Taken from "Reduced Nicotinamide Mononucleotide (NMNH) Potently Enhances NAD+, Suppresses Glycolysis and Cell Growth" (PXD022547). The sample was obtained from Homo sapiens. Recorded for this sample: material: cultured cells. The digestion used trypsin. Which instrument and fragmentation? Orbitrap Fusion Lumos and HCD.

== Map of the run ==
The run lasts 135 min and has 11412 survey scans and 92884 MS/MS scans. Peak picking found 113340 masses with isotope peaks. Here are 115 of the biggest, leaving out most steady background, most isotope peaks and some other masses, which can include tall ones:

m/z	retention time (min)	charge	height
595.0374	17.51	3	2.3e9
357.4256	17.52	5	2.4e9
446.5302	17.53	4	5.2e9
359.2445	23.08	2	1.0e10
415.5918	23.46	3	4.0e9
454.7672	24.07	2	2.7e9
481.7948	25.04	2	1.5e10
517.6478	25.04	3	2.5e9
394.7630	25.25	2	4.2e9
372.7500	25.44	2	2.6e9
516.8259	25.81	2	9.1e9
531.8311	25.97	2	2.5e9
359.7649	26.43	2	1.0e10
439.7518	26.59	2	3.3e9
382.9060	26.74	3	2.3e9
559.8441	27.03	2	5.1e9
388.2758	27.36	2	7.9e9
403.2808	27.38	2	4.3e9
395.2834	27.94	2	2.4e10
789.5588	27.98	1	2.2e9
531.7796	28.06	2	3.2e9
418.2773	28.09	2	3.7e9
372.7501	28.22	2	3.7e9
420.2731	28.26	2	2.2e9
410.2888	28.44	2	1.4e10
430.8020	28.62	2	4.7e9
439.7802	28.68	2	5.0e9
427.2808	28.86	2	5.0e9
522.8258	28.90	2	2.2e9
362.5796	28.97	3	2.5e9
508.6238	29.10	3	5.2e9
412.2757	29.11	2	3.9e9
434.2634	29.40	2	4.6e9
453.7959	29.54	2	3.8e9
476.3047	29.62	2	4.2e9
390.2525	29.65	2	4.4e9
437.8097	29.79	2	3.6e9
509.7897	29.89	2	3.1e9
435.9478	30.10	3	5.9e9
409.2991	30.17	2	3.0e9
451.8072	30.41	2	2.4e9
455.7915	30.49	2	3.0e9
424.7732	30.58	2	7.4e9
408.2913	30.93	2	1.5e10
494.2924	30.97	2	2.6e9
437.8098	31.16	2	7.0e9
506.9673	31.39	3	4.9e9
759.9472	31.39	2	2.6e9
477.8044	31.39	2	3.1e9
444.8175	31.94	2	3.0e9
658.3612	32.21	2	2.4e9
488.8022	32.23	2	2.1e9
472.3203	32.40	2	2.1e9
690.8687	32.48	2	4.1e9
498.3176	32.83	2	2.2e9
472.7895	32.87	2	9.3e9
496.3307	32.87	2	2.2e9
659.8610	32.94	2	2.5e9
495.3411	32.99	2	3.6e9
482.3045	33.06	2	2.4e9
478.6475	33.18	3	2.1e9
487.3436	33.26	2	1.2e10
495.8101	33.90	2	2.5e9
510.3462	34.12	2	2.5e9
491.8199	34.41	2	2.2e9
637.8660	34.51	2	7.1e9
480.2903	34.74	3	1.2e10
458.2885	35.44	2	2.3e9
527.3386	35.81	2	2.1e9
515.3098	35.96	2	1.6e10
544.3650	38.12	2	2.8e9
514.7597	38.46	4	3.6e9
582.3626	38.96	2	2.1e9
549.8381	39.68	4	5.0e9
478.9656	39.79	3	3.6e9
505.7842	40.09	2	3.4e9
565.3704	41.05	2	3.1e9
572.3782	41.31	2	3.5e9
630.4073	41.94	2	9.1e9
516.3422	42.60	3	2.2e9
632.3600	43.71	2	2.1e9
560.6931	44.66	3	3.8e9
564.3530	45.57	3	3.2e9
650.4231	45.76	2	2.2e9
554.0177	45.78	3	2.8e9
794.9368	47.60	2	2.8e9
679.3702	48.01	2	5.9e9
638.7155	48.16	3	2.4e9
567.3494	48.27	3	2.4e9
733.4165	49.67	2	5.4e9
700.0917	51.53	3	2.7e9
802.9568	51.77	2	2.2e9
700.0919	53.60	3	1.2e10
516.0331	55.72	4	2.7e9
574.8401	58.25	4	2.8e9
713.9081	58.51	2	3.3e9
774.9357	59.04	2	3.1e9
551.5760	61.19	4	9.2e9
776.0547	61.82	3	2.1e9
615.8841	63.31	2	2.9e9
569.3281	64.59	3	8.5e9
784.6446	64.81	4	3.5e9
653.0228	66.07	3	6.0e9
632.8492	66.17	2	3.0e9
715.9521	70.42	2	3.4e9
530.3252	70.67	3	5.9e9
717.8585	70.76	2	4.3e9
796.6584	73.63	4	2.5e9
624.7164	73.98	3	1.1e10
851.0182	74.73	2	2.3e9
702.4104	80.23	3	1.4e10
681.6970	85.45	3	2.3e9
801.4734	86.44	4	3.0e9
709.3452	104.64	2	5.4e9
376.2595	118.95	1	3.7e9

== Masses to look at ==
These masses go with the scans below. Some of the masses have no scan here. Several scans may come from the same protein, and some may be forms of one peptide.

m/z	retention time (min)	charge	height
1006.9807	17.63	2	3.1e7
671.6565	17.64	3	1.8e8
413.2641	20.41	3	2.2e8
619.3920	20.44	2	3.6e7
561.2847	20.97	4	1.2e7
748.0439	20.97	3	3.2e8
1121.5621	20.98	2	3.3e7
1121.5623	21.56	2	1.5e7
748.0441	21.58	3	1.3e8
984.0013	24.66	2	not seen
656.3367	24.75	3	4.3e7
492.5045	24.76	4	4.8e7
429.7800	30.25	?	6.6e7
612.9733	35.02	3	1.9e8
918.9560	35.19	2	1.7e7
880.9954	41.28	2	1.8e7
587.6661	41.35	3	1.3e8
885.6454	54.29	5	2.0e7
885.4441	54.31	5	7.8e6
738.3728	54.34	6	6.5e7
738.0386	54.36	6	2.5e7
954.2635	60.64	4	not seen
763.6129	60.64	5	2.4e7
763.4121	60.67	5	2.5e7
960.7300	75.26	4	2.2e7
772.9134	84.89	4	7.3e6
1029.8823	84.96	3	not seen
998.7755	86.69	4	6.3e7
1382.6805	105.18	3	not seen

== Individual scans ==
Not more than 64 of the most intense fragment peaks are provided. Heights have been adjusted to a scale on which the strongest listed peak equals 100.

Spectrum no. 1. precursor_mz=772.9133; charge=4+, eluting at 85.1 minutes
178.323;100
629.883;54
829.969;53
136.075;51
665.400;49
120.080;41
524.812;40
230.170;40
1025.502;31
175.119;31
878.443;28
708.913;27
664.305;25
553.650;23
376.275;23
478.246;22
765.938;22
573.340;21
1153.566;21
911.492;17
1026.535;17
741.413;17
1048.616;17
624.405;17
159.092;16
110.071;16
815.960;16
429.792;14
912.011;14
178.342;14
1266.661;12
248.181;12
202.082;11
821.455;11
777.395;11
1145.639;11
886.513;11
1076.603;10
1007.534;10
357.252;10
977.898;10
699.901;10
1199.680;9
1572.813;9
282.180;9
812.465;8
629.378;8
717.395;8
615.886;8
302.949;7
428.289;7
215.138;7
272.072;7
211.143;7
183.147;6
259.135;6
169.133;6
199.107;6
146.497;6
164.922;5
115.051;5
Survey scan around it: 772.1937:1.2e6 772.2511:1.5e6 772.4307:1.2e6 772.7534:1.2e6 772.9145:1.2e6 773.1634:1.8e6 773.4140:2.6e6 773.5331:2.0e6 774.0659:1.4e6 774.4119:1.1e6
Shortlist:
#1 [+229.1629]-K[+229.1629]QFGEPLASNQYLQFTLADMATR selected as M+1: 99%
Annotation: F immonium (120.08) | Y immonium (136.08) | y1 (175.12) | internal SN (202.08) | internal PL (211.14) | internal TL (215.14) | cleaved tag (230.17) | internal PLA (282.18) | y4 (478.25) | b5++ (524.81) | b6++ (573.34) | b7++ (629.88) | y6 (664.31) | b8++ (665.40) | b9-H2O++ (699.90) | b9++ (708.91) | b10++ (765.94) | y7 (777.40) | b11-NH3++ (821.46) | b11++ (829.97) | y8 (878.44) | b12++ (911.49) | y9 (1025.50) | b5 (1048.62) | y10 (1153.57) | y11 (1266.66)

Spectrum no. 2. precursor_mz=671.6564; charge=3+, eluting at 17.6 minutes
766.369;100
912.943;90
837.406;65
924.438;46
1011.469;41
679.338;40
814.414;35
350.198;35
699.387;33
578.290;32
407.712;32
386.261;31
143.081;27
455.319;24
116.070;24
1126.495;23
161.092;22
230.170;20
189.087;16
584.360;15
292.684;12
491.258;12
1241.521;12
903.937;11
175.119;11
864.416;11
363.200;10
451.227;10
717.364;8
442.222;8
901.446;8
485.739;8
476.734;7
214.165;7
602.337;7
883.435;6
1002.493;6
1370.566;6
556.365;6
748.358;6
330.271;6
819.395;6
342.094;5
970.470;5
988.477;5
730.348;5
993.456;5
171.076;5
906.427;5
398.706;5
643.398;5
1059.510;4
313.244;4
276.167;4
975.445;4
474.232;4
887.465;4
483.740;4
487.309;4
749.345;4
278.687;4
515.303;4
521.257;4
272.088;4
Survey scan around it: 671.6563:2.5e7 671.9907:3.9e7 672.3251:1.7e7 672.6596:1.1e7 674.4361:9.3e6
Shortlist:
#1 STPK[+229.1629]EDDSSASTSQSTR: 99%
Annotation: a2 (161.09) | b2-H2O (171.08) | y1 (175.12) | b2 (189.09) | cleaved tag (230.17) | y2 (276.17) | y3 (363.20) | internal PK[+229.1629] (455.32) | y4-NH3 (474.23) | internal K[+229.1629]E (487.31) | y4 (491.26) | internal TPK[+229.1629] (556.37) | y5 (578.29) | internal PK[+229.1629]E (584.36) | internal K[+229.1629]ED (602.34) | b4 (643.40) | y6 (679.34) | internal PK[+229.1629]ED (699.39) | internal K[+229.1629]EDD (717.36) | y7-H2O (748.36) | y7-NH3 (749.35) | y7 (766.37) | internal PK[+229.1629]EDD (814.41) | y8-H2O (819.40) | y8 (837.41) | y14++ (864.42) | b6 (887.47) | internal PK[+229.1629]EDDS (901.45) | y15-H2O++ (903.94) | y9-H2O (906.43) | y15++ (912.94) | y9 (924.44) | y10-H2O (993.46) | b7 (1002.49) | y10 (1011.47) | y11 (1126.50) | y12 (1241.52) | y13 (1370.57)

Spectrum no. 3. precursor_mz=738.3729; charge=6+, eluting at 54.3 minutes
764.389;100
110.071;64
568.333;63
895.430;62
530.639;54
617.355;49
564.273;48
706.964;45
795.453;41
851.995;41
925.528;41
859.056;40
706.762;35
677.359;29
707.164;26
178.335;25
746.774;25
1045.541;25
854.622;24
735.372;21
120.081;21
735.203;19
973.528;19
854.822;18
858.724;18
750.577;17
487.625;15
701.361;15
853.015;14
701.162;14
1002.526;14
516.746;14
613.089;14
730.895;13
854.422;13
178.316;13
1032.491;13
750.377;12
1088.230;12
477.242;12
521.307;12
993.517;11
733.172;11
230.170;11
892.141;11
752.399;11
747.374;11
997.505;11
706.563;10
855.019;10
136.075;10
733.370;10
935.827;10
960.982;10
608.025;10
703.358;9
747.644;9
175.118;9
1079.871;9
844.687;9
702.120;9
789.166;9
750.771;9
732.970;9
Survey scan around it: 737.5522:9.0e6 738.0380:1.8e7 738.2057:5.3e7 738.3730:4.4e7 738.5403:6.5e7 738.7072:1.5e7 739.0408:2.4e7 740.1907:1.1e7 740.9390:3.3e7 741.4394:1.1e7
Shortlist:
#1 [+229.1629]-K[+229.1629]EK[+229.1629]EEEELFPESERPEMLSEQEHMSISGSSAR selected as M+2: 98%
Annotation: H immonium (110.07) | F immonium (120.08) | y1 (175.12) | cleaved tag (230.17) | y5 (477.24) | b6+++ (487.63) | y10++ (516.75) | b7+++ (530.64) | y6 (564.27) | b8+++ (568.33) | b9+++ (617.36) | y7 (677.36) | parent-NH3^6 (735.20) | parent-NH3^6 M+1 (735.37) | y8 (764.39) | b7++ (795.45) | b8++ (852.00) | y23+++ (858.72) | y23+++ M+1 (859.06) | b16+++ (892.14) | y9 (895.43) | b9++ (925.53) | b17+++ (935.83) | b18+++ (973.53) | b19+++ (1002.53) | y10 (1032.49) | b20+++ (1045.54) | b21+++ (1088.23)

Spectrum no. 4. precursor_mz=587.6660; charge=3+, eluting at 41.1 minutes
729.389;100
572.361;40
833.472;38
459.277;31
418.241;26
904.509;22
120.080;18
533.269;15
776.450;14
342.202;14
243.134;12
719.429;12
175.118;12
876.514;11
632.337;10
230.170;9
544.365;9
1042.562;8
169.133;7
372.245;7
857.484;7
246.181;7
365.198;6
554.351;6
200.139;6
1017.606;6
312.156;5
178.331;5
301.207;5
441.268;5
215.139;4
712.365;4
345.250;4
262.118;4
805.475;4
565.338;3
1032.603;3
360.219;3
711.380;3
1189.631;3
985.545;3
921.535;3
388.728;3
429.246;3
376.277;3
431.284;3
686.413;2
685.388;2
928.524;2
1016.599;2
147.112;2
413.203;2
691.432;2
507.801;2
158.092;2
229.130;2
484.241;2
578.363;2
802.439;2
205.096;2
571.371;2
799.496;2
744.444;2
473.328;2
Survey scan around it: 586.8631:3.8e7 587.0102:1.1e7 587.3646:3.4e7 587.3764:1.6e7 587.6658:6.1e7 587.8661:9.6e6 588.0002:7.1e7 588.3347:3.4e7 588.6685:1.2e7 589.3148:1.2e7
Shortlist:
#1 AASIFGGAK[+229.1629]PVDTAAR: 85%
Annotation: F immonium (120.08) | y1-NH3 (158.09) | y1 (175.12) | y2-NH3 (229.13) | cleaved tag (230.17) | internal FGG (262.12) | internal PVD (312.16) | y7++ (365.20) | internal PVDT (413.20) | y4 (418.24) | internal PVDTA (484.24) | b9-H2O++ (507.80) | y5 (533.27) | b10++ (565.34) | y6 (632.34) | y7-H2O (711.38) | y7-NH3 (712.37) | y7 (729.39) | b9 (1032.60)

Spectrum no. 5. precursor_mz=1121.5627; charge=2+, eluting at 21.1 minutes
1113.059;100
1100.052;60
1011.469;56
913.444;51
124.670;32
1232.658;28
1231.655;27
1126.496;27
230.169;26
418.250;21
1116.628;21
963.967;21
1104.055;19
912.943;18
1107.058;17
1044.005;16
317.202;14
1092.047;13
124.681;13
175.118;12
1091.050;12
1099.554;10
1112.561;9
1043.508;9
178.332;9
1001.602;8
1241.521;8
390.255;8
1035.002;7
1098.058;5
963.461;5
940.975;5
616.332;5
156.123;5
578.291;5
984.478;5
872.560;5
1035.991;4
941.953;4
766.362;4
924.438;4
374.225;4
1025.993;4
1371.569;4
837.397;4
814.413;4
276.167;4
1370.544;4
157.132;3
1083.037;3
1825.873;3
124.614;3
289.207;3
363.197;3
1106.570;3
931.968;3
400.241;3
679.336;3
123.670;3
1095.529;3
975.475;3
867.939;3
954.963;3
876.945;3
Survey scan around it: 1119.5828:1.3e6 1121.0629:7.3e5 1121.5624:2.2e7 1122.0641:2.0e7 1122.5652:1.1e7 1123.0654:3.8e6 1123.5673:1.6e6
Relative to scan 2, the neutral mass is about 229.16 Da heavier. The peaks in common include that scan's y6, y7, y8, y9, y10, y11, y12 and y15++. Moved by the same mass: scan 2's b2 to 418.25, b4 to 872.56, b6 to 1116.63, b7 to 1231.66.
Shortlist:
#1 [+229.1629]-STPK[+229.1629]EDDSSASTSQSTR: 99%
Annotation: y1 (175.12) | cleaved tag (230.17) | y2 (276.17) | a1 (289.21) | b1 (317.20) | y3 (363.20) | a2 (390.26) | b2-H2O (400.24) | b2 (418.25) | y5 (578.29) | y6 (679.34) | y7 (766.36) | internal PK[+229.1629]EDD (814.41) | y8 (837.40) | b4 (872.56) | y15++ (912.94) | y9 (924.44) | y16++ (963.46) | b15-NH3++ (975.48) | b5 (1001.60) | y10 (1011.47) | b16-NH3++ (1025.99) | parent-H2O++ (1112.56) | b6 (1116.63) | y11 (1126.50) | b7 (1231.66) | b7 M+1 (1232.66) | y12 (1241.52)

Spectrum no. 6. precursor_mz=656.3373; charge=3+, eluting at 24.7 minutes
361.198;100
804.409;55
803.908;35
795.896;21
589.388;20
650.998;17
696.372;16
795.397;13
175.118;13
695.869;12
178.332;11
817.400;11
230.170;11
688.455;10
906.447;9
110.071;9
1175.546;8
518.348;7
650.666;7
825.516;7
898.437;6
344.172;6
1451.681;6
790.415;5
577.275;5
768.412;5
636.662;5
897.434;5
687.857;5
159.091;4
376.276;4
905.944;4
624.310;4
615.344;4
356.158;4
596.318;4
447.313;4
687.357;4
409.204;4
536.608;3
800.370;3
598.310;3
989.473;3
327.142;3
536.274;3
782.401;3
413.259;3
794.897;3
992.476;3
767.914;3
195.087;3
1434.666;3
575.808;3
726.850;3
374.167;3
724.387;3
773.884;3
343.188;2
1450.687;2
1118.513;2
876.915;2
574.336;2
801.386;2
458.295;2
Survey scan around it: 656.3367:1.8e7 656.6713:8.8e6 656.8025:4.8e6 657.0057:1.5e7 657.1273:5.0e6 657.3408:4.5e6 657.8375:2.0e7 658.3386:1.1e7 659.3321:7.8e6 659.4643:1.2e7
Shortlist:
#1 [+229.1629]-NRDSDK[+229.1629]TDTDWR: 90%
Annotation: W immonium (159.09) | y1 (175.12) | cleaved tag (230.17) | y2-H2O (343.19) | y2-NH3 (344.17) | y2 (361.20) | b5++ (409.20) | internal DK[+229.1629]T (574.34) | y7++ (575.81) | y4 (577.28) | b3-NH3 (598.31) | b3 (615.34) | y8-H2O++ (624.31) | parent-NH3+++ (650.67) | b8-NH3++ (687.36) | b8-NH3++ M+1 (687.86) | b8++ (695.87) | b8++ M+1 (696.37) | b10-H2O++ (794.90) | b10-NH3++ (795.40) | b10-NH3++ M+1 (795.90) | b5-NH3 (800.37) | b10++ (803.91) | b10++ M+1 (804.41) | b5 (817.40)

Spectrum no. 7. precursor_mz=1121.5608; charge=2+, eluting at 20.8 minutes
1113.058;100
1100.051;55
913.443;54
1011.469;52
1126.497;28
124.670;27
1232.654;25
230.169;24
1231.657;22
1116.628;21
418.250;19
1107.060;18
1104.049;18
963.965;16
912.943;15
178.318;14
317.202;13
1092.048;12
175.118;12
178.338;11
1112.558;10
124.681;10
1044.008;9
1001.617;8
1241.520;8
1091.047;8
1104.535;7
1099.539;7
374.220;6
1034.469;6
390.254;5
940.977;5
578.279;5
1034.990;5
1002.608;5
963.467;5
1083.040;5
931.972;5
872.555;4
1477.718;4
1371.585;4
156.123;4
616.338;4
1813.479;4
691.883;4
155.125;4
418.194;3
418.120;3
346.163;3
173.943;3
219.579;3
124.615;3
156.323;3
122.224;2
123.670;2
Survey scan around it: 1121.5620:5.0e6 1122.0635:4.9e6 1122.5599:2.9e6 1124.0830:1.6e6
Same precursor as scan 5 and at about the same time. The peaks in common include scan 5's b6, b7, y1, y10, y11, y12, y15++ and y16++.
Shortlist:
#1 [+229.1629]-STPK[+229.1629]EDDSSASTSQSTR: 99%
Annotation: y1 (175.12) | cleaved tag (230.17) | b1 (317.20) | a2 (390.25) | b2 (418.25) | b4 (872.56) | y15++ (912.94) | y16++ (963.47) | y10 (1011.47) | parent-H2O++ (1112.56) | parent-NH3++ (1113.06) | b6 (1116.63) | y11 (1126.50) | b7 (1231.66) | b7 M+1 (1232.65) | y12 (1241.52)

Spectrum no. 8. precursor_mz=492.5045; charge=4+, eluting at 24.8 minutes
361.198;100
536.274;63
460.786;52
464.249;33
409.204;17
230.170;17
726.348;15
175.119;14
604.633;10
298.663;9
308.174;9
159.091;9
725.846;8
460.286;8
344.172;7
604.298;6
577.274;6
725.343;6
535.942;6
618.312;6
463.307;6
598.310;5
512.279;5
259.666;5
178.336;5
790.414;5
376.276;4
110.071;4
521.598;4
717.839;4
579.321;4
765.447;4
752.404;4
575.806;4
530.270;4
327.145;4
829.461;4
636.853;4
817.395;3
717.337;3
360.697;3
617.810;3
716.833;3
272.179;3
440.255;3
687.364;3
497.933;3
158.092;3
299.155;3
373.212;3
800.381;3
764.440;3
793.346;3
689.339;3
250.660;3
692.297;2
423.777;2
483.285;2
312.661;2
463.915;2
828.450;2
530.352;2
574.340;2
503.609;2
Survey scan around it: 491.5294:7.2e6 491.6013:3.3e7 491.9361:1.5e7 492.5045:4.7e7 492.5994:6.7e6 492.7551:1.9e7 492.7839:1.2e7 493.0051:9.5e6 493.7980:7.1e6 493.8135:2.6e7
Same neutral mass as scan 6, in a different charge state and at about the same time. Shared peaks include scan 6's b5, b5++, y1, y2, y4 and y7++.
Shortlist:
#1 [+229.1629]-NRDSDK[+229.1629]TDTDWR: 99%
Annotation: y1-NH3 (158.09) | W immonium (159.09) | y1 (175.12) | cleaved tag (230.17) | b2++ (250.66) | b3++ (308.17) | y2-NH3 (344.17) | y2 (361.20) | b5++ (409.20) | b8+++ (464.25) | b2-NH3 (483.29) | b9+++ (497.93) | b10+++ (536.27) | internal DK[+229.1629]T (574.34) | y7++ (575.81) | y4 (577.27) | b6-NH3++ (579.32) | b8-NH3++ (687.36) | y5 (692.30) | y10-H2O++ (725.34) | y10-H2O++ M+1 (725.85) | y10-H2O++ M+2 (726.35) | y6 (793.35) | b5-NH3 (800.38) | b5 (817.40)

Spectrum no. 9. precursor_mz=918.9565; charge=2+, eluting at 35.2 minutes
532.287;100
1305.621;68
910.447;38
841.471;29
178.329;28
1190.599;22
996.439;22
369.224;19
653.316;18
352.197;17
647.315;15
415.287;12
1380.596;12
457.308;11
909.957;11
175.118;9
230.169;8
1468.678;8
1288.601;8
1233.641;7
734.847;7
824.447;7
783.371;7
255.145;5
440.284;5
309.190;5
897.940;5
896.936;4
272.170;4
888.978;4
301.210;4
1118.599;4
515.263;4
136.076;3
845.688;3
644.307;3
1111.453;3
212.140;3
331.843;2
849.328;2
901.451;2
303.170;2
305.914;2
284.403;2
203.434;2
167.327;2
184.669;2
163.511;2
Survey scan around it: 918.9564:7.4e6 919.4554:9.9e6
Shortlist:
#1 [+229.1629]-ARPATDSFDDYPPR: 99%
Annotation: Y immonium (136.08) | y1 (175.12) | cleaved tag (230.17) | y2-NH3 (255.15) | y2 (272.17) | b1 (301.21) | y3-NH3 (352.20) | y3 (369.22) | b2-NH3 (440.28) | b2 (457.31) | y4-NH3 (515.26) | y4 (532.29) | b10-H2O++ (644.31) | y5 (647.32) | b10++ (653.32) | b11++ (734.85) | b12++ (783.37) | b6-NH3 (824.45) | b6 (841.47) | parent-H2O++ (909.96) | parent-NH3++ (910.45) | y8 (996.44) | y9 (1111.45) | b9 (1190.60) | b10-NH3 (1288.60) | b10 (1305.62) | y12 (1380.60) | b11 (1468.68)

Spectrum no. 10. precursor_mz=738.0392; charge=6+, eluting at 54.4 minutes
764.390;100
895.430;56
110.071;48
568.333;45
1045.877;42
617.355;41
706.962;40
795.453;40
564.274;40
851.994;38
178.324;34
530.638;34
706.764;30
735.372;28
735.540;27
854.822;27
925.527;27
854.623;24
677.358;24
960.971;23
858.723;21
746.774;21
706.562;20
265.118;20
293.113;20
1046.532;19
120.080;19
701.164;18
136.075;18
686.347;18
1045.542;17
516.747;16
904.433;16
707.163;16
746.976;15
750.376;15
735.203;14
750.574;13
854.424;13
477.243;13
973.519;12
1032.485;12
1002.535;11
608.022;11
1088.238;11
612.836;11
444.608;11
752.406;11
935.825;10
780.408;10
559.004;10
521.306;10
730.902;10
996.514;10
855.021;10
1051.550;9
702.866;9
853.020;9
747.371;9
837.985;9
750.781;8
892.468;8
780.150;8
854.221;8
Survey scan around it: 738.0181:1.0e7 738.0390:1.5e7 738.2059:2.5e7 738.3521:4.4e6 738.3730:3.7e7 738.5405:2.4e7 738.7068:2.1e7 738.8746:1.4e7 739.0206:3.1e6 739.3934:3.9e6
Shortlist:
#1 [+229.1629]-K[+229.1629]EK[+229.1629]EEEELFPESERPEMLSEQEHMSISGSSAR: 90%
Annotation: H immonium (110.07) | F immonium (120.08) | b5+++ (444.61) | y5 (477.24) | y10++ (516.75) | b7+++ (530.64) | y6 (564.27) | b8+++ (568.33) | b9+++ (617.36) | y7 (677.36) | parent-NH3^6 (735.20) | parent-NH3^6 M+1 (735.37) | parent-NH3^6 M+2 (735.54) | y8 (764.39) | b7++ (795.45) | b8++ (851.99) | y23+++ (858.72) | y9 (895.43) | b9++ (925.53) | b17+++ (935.83) | b18+++ (973.52) | b19+++ (1002.54) | y10 (1032.49) | b20+++ (1045.54) | b20+++ M+1 (1045.88) | b21+++ (1088.24)

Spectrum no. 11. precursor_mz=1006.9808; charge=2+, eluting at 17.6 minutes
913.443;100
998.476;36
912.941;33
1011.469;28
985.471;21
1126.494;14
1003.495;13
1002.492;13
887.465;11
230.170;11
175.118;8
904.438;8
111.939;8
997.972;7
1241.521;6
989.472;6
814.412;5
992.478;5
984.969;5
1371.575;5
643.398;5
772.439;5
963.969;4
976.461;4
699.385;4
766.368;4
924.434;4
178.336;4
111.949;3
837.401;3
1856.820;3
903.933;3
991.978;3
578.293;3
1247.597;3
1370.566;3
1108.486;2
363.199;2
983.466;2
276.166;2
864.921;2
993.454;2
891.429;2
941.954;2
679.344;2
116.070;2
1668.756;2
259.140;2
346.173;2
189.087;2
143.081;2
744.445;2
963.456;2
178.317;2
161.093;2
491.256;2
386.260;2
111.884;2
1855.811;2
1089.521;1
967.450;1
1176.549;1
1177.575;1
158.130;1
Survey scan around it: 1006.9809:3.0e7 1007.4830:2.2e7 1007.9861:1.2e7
Same neutral mass as scan 2, in a different charge state and at about the same time. Recurring here: scan 2's y7, y8, y9, y10, y11, y12, y13 and y15++.
Shortlist:
#1 STPK[+229.1629]EDDSSASTSQSTR: 99%
Annotation: a2 (161.09) | y1 (175.12) | b2 (189.09) | cleaved tag (230.17) | y2-NH3 (259.14) | y2 (276.17) | y3-NH3 (346.17) | y3 (363.20) | y4 (491.26) | y5 (578.29) | b4 (643.40) | internal PK[+229.1629]ED (699.39) | a5 (744.45) | y7 (766.37) | b5 (772.44) | internal PK[+229.1629]EDD (814.41) | y8 (837.40) | b6 (887.47) | y15-H2O++ (903.93) | y15++ (912.94) | y9 (924.43) | b7-NH3 (985.47) | y10-H2O (993.45) | parent-H2O++ (997.97) | parent-NH3++ (998.48) | b7 (1002.49) | b7 M+1 (1003.50) | y10 (1011.47) | b8 (1089.52) | y11-H2O (1108.49) | y11 (1126.49) | b9 (1176.55) | y12 (1241.52) | b10 (1247.60) | y13 (1370.57)

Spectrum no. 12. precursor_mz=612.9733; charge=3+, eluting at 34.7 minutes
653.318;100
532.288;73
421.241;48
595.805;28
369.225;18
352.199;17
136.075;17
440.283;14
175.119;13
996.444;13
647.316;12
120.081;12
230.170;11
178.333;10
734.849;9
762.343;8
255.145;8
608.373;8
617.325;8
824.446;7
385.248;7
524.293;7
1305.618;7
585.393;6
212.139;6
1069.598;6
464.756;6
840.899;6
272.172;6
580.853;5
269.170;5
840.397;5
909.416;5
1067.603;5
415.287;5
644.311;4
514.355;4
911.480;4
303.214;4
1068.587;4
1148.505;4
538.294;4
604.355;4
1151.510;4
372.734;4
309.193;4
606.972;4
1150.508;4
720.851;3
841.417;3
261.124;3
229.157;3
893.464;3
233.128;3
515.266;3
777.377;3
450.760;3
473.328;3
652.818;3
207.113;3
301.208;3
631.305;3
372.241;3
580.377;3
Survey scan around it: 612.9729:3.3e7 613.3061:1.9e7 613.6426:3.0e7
Same neutral mass as scan 9, in a different charge state and at about the same time. Recurring here: scan 9's b10++, b11++, y1, y2, y3, y4, y5 and y8.
Shortlist:
#1 [+229.1629]-ARPATDSFDDYPPR: 99%
Annotation: F immonium (120.08) | Y immonium (136.08) | y1 (175.12) | b2++ (229.16) | cleaved tag (230.17) | internal YP-CO (233.13) | y2-NH3 (255.15) | internal YP (261.12) | b3-NH3++ (269.17) | y2 (272.17) | b1 (301.21) | y3-NH3 (352.20) | y3 (369.23) | b6++ (421.24) | b2-NH3 (440.28) | b7++ (464.76) | y4-NH3 (515.27) | y4 (532.29) | b8++ (538.29) | b9++ (595.81) | parent-H2O+++ (606.97) | b4-NH3 (608.37) | b10-H2O++ (644.31) | y5 (647.32) | b10++ (653.32) | b11++ (734.85) | y6 (762.34) | b6-NH3 (824.45) | y7 (909.42) | b7-NH3 (911.48) | y8 (996.44) | b10 (1305.62)

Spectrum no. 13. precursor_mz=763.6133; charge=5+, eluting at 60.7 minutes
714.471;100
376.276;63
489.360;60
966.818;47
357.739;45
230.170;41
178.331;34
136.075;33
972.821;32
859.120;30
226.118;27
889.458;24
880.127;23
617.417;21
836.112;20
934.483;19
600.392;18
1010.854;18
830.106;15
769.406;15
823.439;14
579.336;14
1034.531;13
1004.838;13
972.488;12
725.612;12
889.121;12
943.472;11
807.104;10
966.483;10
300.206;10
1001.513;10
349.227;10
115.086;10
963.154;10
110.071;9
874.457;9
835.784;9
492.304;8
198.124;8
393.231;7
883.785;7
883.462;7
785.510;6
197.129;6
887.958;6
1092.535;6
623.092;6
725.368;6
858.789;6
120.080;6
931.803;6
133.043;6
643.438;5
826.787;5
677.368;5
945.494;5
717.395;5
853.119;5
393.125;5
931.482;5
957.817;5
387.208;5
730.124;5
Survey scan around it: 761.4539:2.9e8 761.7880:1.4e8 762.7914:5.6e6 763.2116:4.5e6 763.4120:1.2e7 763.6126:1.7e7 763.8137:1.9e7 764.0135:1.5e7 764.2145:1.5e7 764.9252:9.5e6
Shortlist:
#1 [+229.1629]-YVSHGATGK[+229.1629]GNDQVRFELSC[+57.0215]YSLAPQIK[+229.1629] selected as M+1: 98%
Annotation: H immonium (110.07) | F immonium (120.08) | C(cam) immonium (133.04) | Y immonium (136.08) | internal PQ-CO (198.12) | internal PQ (226.12) | cleaved tag (230.17) | y4-NH3++ (349.23) | y4++ (357.74) | y1 (376.28) | b5++ (387.21) | b1 (393.23) | y2 (489.36) | b2 (492.30) | b3 (579.34) | y3-NH3 (600.39) | y3 (617.42) | y4 (714.47) | y5 (785.51) | b12++ (823.44) | b19+++ (835.78) | b19+++ M+1 (836.11) | b20+++ (889.12) | b20+++ M+1 (889.46) | b21+++ (943.47) | b7 (945.49) | b22+++ (972.49) | b22+++ M+1 (972.82)

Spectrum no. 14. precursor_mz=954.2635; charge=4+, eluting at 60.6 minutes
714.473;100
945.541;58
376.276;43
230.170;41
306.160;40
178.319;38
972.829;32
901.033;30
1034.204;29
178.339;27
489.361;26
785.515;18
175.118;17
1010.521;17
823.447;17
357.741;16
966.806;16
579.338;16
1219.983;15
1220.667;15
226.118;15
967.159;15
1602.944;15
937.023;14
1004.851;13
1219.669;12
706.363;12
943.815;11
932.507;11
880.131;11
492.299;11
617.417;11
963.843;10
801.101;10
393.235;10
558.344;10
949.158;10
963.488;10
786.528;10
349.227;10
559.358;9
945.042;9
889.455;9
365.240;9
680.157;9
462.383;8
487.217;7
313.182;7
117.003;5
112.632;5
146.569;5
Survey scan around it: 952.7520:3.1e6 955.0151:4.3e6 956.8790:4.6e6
Shortlist:
#1 [+229.1629]-YVSHGATGK[+229.1629]GNDQVRFELSC[+57.0215]YSLAPQIK[+229.1629] selected as M+1: 90%
Annotation: cleaved tag (230.17) | y4-NH3++ (349.23) | y4++ (357.74) | a1 (365.24) | y1 (376.28) | b1 (393.24) | y2 (489.36) | b2 (492.30) | b3 (579.34) | y3 (617.42) | y4 (714.47) | y5 (785.52) | b12++ (823.45)

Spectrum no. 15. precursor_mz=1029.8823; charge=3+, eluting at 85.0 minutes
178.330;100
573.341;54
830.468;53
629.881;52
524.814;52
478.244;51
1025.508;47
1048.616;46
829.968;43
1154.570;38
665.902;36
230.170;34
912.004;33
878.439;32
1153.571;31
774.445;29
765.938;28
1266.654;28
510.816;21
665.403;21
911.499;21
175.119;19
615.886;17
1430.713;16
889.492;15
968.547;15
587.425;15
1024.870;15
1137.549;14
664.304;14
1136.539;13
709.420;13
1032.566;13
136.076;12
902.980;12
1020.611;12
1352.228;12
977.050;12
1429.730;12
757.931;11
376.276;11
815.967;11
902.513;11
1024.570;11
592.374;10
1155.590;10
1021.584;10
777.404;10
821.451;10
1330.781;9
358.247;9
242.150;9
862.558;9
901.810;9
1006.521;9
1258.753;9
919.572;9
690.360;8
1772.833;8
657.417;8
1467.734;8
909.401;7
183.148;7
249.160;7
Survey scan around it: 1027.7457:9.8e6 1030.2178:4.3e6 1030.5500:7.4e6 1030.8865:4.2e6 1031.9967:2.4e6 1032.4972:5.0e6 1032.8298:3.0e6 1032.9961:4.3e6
Shortlist:
#1 [+229.1629]-K[+229.1629]QFGEPLASNQYLQFTLADMATR: 99%
Annotation: Y immonium (136.08) | y1 (175.12) | cleaved tag (230.17) | internal LQ (242.15) | b2++ (358.25) | y4 (478.24) | b5++ (524.81) | b6++ (573.34) | b1 (587.43) | b7++ (629.88) | y6 (664.30) | b8++ (665.40) | b10++ (765.94) | y7 (777.40) | b11-NH3++ (821.45) | b11++ (829.97) | b11++ M+1 (830.47) | b3 (862.56) | y8 (878.44) | b12-NH3++ (902.98) | b12++ (911.50) | b12++ M+1 (912.00) | b4 (919.57) | y9 (1025.51) | b5 (1048.62) | y10-NH3 (1136.54) | y10-NH3 M+1 (1137.55) | y10 (1153.57) | y10 M+1 (1154.57) | b7 (1258.75) | y11 (1266.65) | y12 (1429.73)

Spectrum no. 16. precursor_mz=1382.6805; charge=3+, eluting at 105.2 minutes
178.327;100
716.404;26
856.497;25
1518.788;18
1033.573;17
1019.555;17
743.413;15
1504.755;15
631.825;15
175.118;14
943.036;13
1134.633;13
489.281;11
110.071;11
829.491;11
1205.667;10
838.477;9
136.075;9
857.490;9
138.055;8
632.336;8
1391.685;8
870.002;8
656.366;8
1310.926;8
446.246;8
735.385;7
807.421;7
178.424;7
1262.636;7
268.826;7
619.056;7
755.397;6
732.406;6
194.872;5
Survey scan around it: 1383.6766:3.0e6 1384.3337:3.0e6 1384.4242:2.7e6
Shortlist:
#1 [+229.1629]-ESPLSLYNEELVSMNVQGDYEPTDATGFININSLR selected as M+1: 90%
Annotation: Y immonium (136.08) | y1 (175.12) | b2 (446.25) | y4 (489.28) | y6 (716.40) | b5 (743.41) | y7 (829.49) | b6-H2O (838.48) | b6 (856.50) | b7 (1019.56) | y9 (1033.57) | y10 (1134.63) | y11 (1205.67) | b9 (1262.64) | b10 (1391.69) | b11 (1504.76) | y14 (1518.79)

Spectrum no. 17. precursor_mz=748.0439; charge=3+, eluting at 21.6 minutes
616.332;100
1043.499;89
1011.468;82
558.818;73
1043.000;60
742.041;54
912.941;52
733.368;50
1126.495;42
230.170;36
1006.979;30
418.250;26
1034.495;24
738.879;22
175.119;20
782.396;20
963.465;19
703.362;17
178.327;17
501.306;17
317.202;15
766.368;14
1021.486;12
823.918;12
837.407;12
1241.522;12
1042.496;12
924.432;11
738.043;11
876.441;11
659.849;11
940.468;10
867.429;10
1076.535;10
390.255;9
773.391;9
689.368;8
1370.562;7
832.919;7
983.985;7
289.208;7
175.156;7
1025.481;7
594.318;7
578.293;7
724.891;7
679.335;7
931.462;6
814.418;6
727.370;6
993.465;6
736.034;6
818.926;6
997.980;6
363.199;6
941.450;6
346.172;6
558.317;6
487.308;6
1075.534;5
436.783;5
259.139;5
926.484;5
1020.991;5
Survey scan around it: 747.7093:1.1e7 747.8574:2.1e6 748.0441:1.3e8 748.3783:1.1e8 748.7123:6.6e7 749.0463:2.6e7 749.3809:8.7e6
The same neutral mass as scan 5, in a different charge state and at about the same time. Recurring here: scan 5's y7, y8, y9, y10, y11, y12, y15++ and y16++.
Shortlist:
#1 [+229.1629]-STPK[+229.1629]EDDSSASTSQSTR: 99%
Annotation: y1 (175.12) | cleaved tag (230.17) | y2-NH3 (259.14) | a1 (289.21) | b1 (317.20) | y3-NH3 (346.17) | y3 (363.20) | a2 (390.26) | b2 (418.25) | b4++ (436.78) | a3 (487.31) | b5++ (501.31) | b6++ (558.82) | y5 (578.29) | b7++ (616.33) | b8++ (659.85) | y6 (679.34) | b9++ (703.36) | b10++ (738.88) | parent-H2O+++ (742.04) | y7 (766.37) | b11-H2O++ (773.39) | b11++ (782.40) | internal PK[+229.1629]EDD (814.42) | b12-H2O++ (823.92) | b12++ (832.92) | y8 (837.41) | b13-H2O++ (867.43) | b13++ (876.44) | y15++ (912.94) | y9 (924.43) | b14-H2O++ (931.46) | b14++ (940.47) | y16++ (963.47) | b15++ (983.99) | y10-H2O (993.47) | y10 (1011.47) | b16++ (1034.50) | y11 (1126.50) | y12 (1241.52) | y13 (1370.56)

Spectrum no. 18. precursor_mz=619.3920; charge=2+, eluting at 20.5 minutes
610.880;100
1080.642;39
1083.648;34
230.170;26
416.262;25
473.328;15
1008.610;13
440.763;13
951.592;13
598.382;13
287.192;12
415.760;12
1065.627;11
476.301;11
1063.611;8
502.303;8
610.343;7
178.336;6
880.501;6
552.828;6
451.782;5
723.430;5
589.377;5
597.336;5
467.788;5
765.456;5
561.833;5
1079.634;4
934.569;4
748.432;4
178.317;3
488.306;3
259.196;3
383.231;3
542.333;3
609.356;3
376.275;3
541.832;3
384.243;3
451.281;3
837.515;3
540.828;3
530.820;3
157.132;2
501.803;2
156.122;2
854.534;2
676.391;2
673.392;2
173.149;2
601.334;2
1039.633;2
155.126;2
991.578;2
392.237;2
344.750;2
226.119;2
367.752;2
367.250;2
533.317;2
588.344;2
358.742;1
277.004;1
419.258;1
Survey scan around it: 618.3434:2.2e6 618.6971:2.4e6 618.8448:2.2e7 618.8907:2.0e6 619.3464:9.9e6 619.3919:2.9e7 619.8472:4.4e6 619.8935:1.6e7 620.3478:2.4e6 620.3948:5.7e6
Shortlist:
#1 [+229.1629]-GPPQRPK[+229.1629]: 95%
Annotation: cleaved tag (230.17) | a1 (259.20) | b1 (287.19) | y1 (376.28) | b5++ (383.23) | b2 (384.24) | y5-NH3++ (419.26) | y6-NH3++ (467.79) | y2 (473.33) | y6++ (476.30) | b4 (609.36) | parent-NH3++ (610.88) | b5-NH3 (748.43) | b5 (765.46) | y5-NH3 (837.52) | y5 (854.53) | y6-NH3 (934.57) | y6 (951.59)

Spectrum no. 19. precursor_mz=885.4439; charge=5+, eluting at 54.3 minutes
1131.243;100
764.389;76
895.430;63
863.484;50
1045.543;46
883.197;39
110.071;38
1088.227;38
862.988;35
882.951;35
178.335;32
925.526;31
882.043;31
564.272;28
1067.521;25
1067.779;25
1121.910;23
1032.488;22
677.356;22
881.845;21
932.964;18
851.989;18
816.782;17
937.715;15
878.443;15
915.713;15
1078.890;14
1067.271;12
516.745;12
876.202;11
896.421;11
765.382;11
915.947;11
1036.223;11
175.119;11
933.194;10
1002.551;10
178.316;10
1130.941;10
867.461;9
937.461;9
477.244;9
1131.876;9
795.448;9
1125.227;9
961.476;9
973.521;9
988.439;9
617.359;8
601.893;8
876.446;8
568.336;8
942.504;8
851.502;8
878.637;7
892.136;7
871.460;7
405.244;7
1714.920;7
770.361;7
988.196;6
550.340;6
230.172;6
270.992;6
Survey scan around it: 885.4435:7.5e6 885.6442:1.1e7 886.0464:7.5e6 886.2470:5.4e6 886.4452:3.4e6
The same neutral mass as scan 10, at another charge and at about the same time. Recurring here: scan 10's b21+++, y5, y6, y7, y8, y9, y10 and y10++.
Shortlist:
#1 [+229.1629]-K[+229.1629]EK[+229.1629]EEEELFPESERPEMLSEQEHMSISGSSAR: 99%
Annotation: H immonium (110.07) | y1 (175.12) | cleaved tag (230.17) | y5 (477.24) | y10++ (516.75) | y6 (564.27) | b8+++ (568.34) | b4++ (601.89) | b9+++ (617.36) | y7 (677.36) | y8 (764.39) | b7++ (795.45) | b14+++ (816.78) | b8++ (851.99) | parent-H2O^5 (881.85) | parent-NH3^5 (882.04) | b16+++ (892.14) | y9 (895.43) | b9++ (925.53) | b18+++ (973.52) | y18++ (988.44) | y10 (1032.49) | b20+++ (1045.54) | b21+++ (1088.23) | b22+++ (1131.24)

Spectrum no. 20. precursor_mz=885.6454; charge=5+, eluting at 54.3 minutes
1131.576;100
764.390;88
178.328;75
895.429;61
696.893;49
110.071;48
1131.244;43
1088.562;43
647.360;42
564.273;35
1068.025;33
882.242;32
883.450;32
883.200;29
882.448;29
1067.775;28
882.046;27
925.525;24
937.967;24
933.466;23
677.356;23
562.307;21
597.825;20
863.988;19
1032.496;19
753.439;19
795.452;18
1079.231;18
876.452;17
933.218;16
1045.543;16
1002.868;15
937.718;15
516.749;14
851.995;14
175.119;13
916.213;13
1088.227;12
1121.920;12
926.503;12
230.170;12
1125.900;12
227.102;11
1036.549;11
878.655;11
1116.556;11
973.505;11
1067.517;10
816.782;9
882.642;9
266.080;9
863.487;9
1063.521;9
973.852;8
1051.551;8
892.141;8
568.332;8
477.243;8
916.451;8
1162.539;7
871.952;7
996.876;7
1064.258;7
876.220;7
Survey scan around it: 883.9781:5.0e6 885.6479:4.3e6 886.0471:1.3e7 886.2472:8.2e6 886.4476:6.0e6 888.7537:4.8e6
Shortlist:
#1 [+229.1629]-K[+229.1629]EK[+229.1629]EEEELFPESERPEMLSEQEHMSISGSSAR selected as M+1: 90%
Annotation: H immonium (110.07) | y1 (175.12) | cleaved tag (230.17) | y5 (477.24) | y10++ (516.75) | y6 (564.27) | b8+++ (568.33) | y7 (677.36) | y8 (764.39) | b7++ (795.45) | b14+++ (816.78) | b8++ (852.00) | parent-NH3^5 (882.05) | parent-NH3^5 M+1 (882.24) | parent-NH3^5 M+2 (882.45) | parent-NH3^5 M+3 (882.64) | b16+++ (892.14) | y9 (895.43) | b9++ (925.53) | y10 (1032.50) | b20+++ (1045.54) | b21+++ (1088.23) | b21+++ M+1 (1088.56) | b22+++ (1131.24) | b22+++ M+1 (1131.58)

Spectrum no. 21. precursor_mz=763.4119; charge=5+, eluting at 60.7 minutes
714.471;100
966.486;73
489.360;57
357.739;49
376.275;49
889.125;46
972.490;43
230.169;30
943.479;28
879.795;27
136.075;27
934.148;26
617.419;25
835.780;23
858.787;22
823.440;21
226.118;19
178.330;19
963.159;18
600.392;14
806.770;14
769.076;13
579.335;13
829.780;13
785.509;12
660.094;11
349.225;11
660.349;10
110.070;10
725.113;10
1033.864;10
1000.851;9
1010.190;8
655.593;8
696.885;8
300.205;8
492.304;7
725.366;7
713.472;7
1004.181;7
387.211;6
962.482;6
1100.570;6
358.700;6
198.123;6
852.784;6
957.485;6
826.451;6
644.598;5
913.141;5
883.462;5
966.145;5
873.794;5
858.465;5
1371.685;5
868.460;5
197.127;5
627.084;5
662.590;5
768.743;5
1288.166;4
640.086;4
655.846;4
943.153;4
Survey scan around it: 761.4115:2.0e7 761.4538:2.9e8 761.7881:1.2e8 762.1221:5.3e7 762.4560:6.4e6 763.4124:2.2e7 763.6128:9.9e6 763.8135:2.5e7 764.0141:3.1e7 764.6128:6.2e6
Shortlist:
#1 [+229.1629]-YVSHGATGK[+229.1629]GNDQVRFELSC[+57.0215]YSLAPQIK[+229.1629]: 99%
Annotation: H immonium (110.07) | Y immonium (136.08) | internal PQ-CO (198.12) | internal PQ (226.12) | cleaved tag (230.17) | y4-NH3++ (349.23) | y4++ (357.74) | b4++ (358.70) | y1 (376.28) | b5++ (387.21) | y2 (489.36) | b2 (492.30) | b3 (579.34) | y3-NH3 (600.39) | y3 (617.42) | y4 (714.47) | b17+++ (769.08) | y5 (785.51) | b18+++ (806.77) | b12++ (823.44) | b19+++ (835.78) | b20+++ (889.13) | b21+++ (943.48) | b22+++ (972.49) | b23+++ (1010.19) | b24+++ (1033.86)

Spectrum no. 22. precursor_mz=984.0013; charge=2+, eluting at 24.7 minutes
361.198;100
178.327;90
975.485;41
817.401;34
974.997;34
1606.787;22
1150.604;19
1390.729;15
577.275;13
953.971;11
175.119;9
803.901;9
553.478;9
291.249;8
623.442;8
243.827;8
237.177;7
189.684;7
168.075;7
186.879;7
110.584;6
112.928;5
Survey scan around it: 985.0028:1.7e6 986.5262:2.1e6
Same neutral mass as scan 8, at another charge and at about the same time. Shared peaks include that scan's b5, y1, y2 and y4.
Shortlist:
#1 [+229.1629]-NRDSDK[+229.1629]TDTDWR: 90%
Annotation: y1 (175.12) | y2 (361.20) | y4 (577.28) | b10++ (803.90) | b5 (817.40) | parent-H2O++ (975.00) | parent-NH3++ (975.49) | y7 (1150.60) | b8 (1390.73) | b10 (1606.79)

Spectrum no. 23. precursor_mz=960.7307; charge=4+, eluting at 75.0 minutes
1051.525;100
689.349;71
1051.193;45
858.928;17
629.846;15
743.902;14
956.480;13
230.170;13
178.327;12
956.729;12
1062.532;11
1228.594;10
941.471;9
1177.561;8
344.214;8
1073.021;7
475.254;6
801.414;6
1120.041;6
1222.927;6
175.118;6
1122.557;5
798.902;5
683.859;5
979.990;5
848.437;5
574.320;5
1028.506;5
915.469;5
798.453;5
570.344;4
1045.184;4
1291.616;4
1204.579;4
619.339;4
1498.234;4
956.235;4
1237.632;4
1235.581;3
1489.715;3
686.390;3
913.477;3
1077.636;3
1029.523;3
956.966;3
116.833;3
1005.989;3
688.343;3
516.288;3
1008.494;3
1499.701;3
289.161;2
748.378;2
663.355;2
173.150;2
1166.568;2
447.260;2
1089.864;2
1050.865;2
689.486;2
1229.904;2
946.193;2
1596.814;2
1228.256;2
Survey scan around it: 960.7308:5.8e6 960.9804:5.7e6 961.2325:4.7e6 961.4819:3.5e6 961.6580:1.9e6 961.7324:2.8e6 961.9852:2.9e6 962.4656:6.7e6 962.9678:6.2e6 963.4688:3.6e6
Shortlist:
#1 [+229.1629]-NMVDPK[+229.1629]DIDDDLEGEVTEEC[+57.0215]GK[+229.1629]FGAVNR: 99%
Annotation: y1 (175.12) | cleaved tag (230.17) | y2 (289.16) | b1 (344.21) | a2 (447.26) | b2 (475.25) | y5 (516.29) | internal DPK[+229.1629] (570.34) | b3 (574.32) | y9++ (619.34) | b7++ (629.85) | y6 (663.36) | y10++ (683.86) | b8++ (686.39) | b4 (689.35) | b9++ (743.90) | y11++ (748.38) | internal PK[+229.1629]DID (798.45) | y12++ (798.90) | b10++ (801.41) | y13++ (848.44) | b11++ (858.93) | internal PK[+229.1629]DIDD (913.48) | b12++ (915.47) | y15++ (941.47) | parent-H2O++++ (956.24) | parent-NH3++++ (956.48) | parent-NH3++++ M+1 (956.73) | b13++ (979.99) | y16++ (1005.99) | b14++ (1008.49) | y24+++ (1051.19) | y24+++ M+1 (1051.53) | y17++ (1062.53) | b15++ (1073.02) | y8 (1077.64) | y18++ (1120.04) | b16++ (1122.56) | y19++ (1177.56) | b18-H2O++ (1228.59) | y21++ (1291.62) | y12 (1596.81)

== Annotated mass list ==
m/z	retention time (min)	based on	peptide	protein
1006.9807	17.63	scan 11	STPK[+229.1629]EDDSSASTSQSTR	EIF4B
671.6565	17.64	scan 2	STPK[+229.1629]EDDSSASTSQSTR	EIF4B
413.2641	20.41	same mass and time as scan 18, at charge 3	[+229.1629]-GPPQRPK[+229.1629]	EIF4B
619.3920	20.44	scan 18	[+229.1629]-GPPQRPK[+229.1629]	EIF4B
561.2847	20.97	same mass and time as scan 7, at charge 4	[+229.1629]-STPK[+229.1629]EDDSSASTSQSTR	EIF4B
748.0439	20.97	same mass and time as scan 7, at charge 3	[+229.1629]-STPK[+229.1629]EDDSSASTSQSTR	EIF4B
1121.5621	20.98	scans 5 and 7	[+229.1629]-STPK[+229.1629]EDDSSASTSQSTR	EIF4B
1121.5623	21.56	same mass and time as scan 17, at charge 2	[+229.1629]-STPK[+229.1629]EDDSSASTSQSTR	EIF4B
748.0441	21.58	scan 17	[+229.1629]-STPK[+229.1629]EDDSSASTSQSTR	EIF4B
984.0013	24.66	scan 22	[+229.1629]-NRDSDK[+229.1629]TDTDWR	EIF4B
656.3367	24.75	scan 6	[+229.1629]-NRDSDK[+229.1629]TDTDWR	EIF4B
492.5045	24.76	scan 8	[+229.1629]-NRDSDK[+229.1629]TDTDWR	EIF4B
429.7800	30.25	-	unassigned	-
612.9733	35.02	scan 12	[+229.1629]-ARPATDSFDDYPPR	EIF4B
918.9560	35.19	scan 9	[+229.1629]-ARPATDSFDDYPPR	EIF4B
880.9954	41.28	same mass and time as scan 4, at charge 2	AASIFGGAK[+229.1629]PVDTAAR	EIF4B
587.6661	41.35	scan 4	AASIFGGAK[+229.1629]PVDTAAR	EIF4B
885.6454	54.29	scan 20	[+229.1629]-K[+229.1629]EK[+229.1629]EEEELFPESERPEMLSEQEHMSISGSSAR selected as M+1	PUF60
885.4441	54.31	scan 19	[+229.1629]-K[+229.1629]EK[+229.1629]EEEELFPESERPEMLSEQEHMSISGSSAR	PUF60
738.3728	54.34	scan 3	[+229.1629]-K[+229.1629]EK[+229.1629]EEEELFPESERPEMLSEQEHMSISGSSAR selected as M+2	PUF60
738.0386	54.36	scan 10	[+229.1629]-K[+229.1629]EK[+229.1629]EEEELFPESERPEMLSEQEHMSISGSSAR	PUF60
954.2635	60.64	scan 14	[+229.1629]-YVSHGATGK[+229.1629]GNDQVRFELSC[+57.0215]YSLAPQIK[+229.1629] selected as M+1	ASS1
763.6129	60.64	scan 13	[+229.1629]-YVSHGATGK[+229.1629]GNDQVRFELSC[+57.0215]YSLAPQIK[+229.1629] selected as M+1	ASS1
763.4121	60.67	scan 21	[+229.1629]-YVSHGATGK[+229.1629]GNDQVRFELSC[+57.0215]YSLAPQIK[+229.1629]	ASS1
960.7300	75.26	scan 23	[+229.1629]-NMVDPK[+229.1629]DIDDDLEGEVTEEC[+57.0215]GK[+229.1629]FGAVNR	PUF60
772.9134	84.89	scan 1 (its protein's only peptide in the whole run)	[+229.1629]-K[+229.1629]QFGEPLASNQYLQFTLADMATR selected as M+1	ACAD8 (rests on one peptide)
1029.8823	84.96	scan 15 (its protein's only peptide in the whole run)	[+229.1629]-K[+229.1629]QFGEPLASNQYLQFTLADMATR	ACAD8 (rests on one peptide)
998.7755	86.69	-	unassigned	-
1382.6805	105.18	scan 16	[+229.1629]-ESPLSLYNEELVSMNVQGDYEPTDATGFININSLR selected as M+1	ASS1

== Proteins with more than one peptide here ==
- Scans 2, 4, 5, 6, 7, 8, 9, 11, 12, 17, 18 and 22: 5 peptides of Eukaryotic translation initiation factor 4B (EIF4B, P23588). These scans cover residues 189-214, 327-333 and 340-372 of its 611 residues.
- Scans 3, 10, 19, 20 and 23: 2 peptides of Poly(U)-binding-splicing factor PUF60 (PUF60, Q9UHX1). These scans cover residues 417-448 and 468-495 of its 559 residues.
- Scans 13, 14, 16 and 21: 2 peptides of Argininosuccinate synthase (ASS1, P00966). These scans cover residues 113-140 and 364-398 of its 412 residues.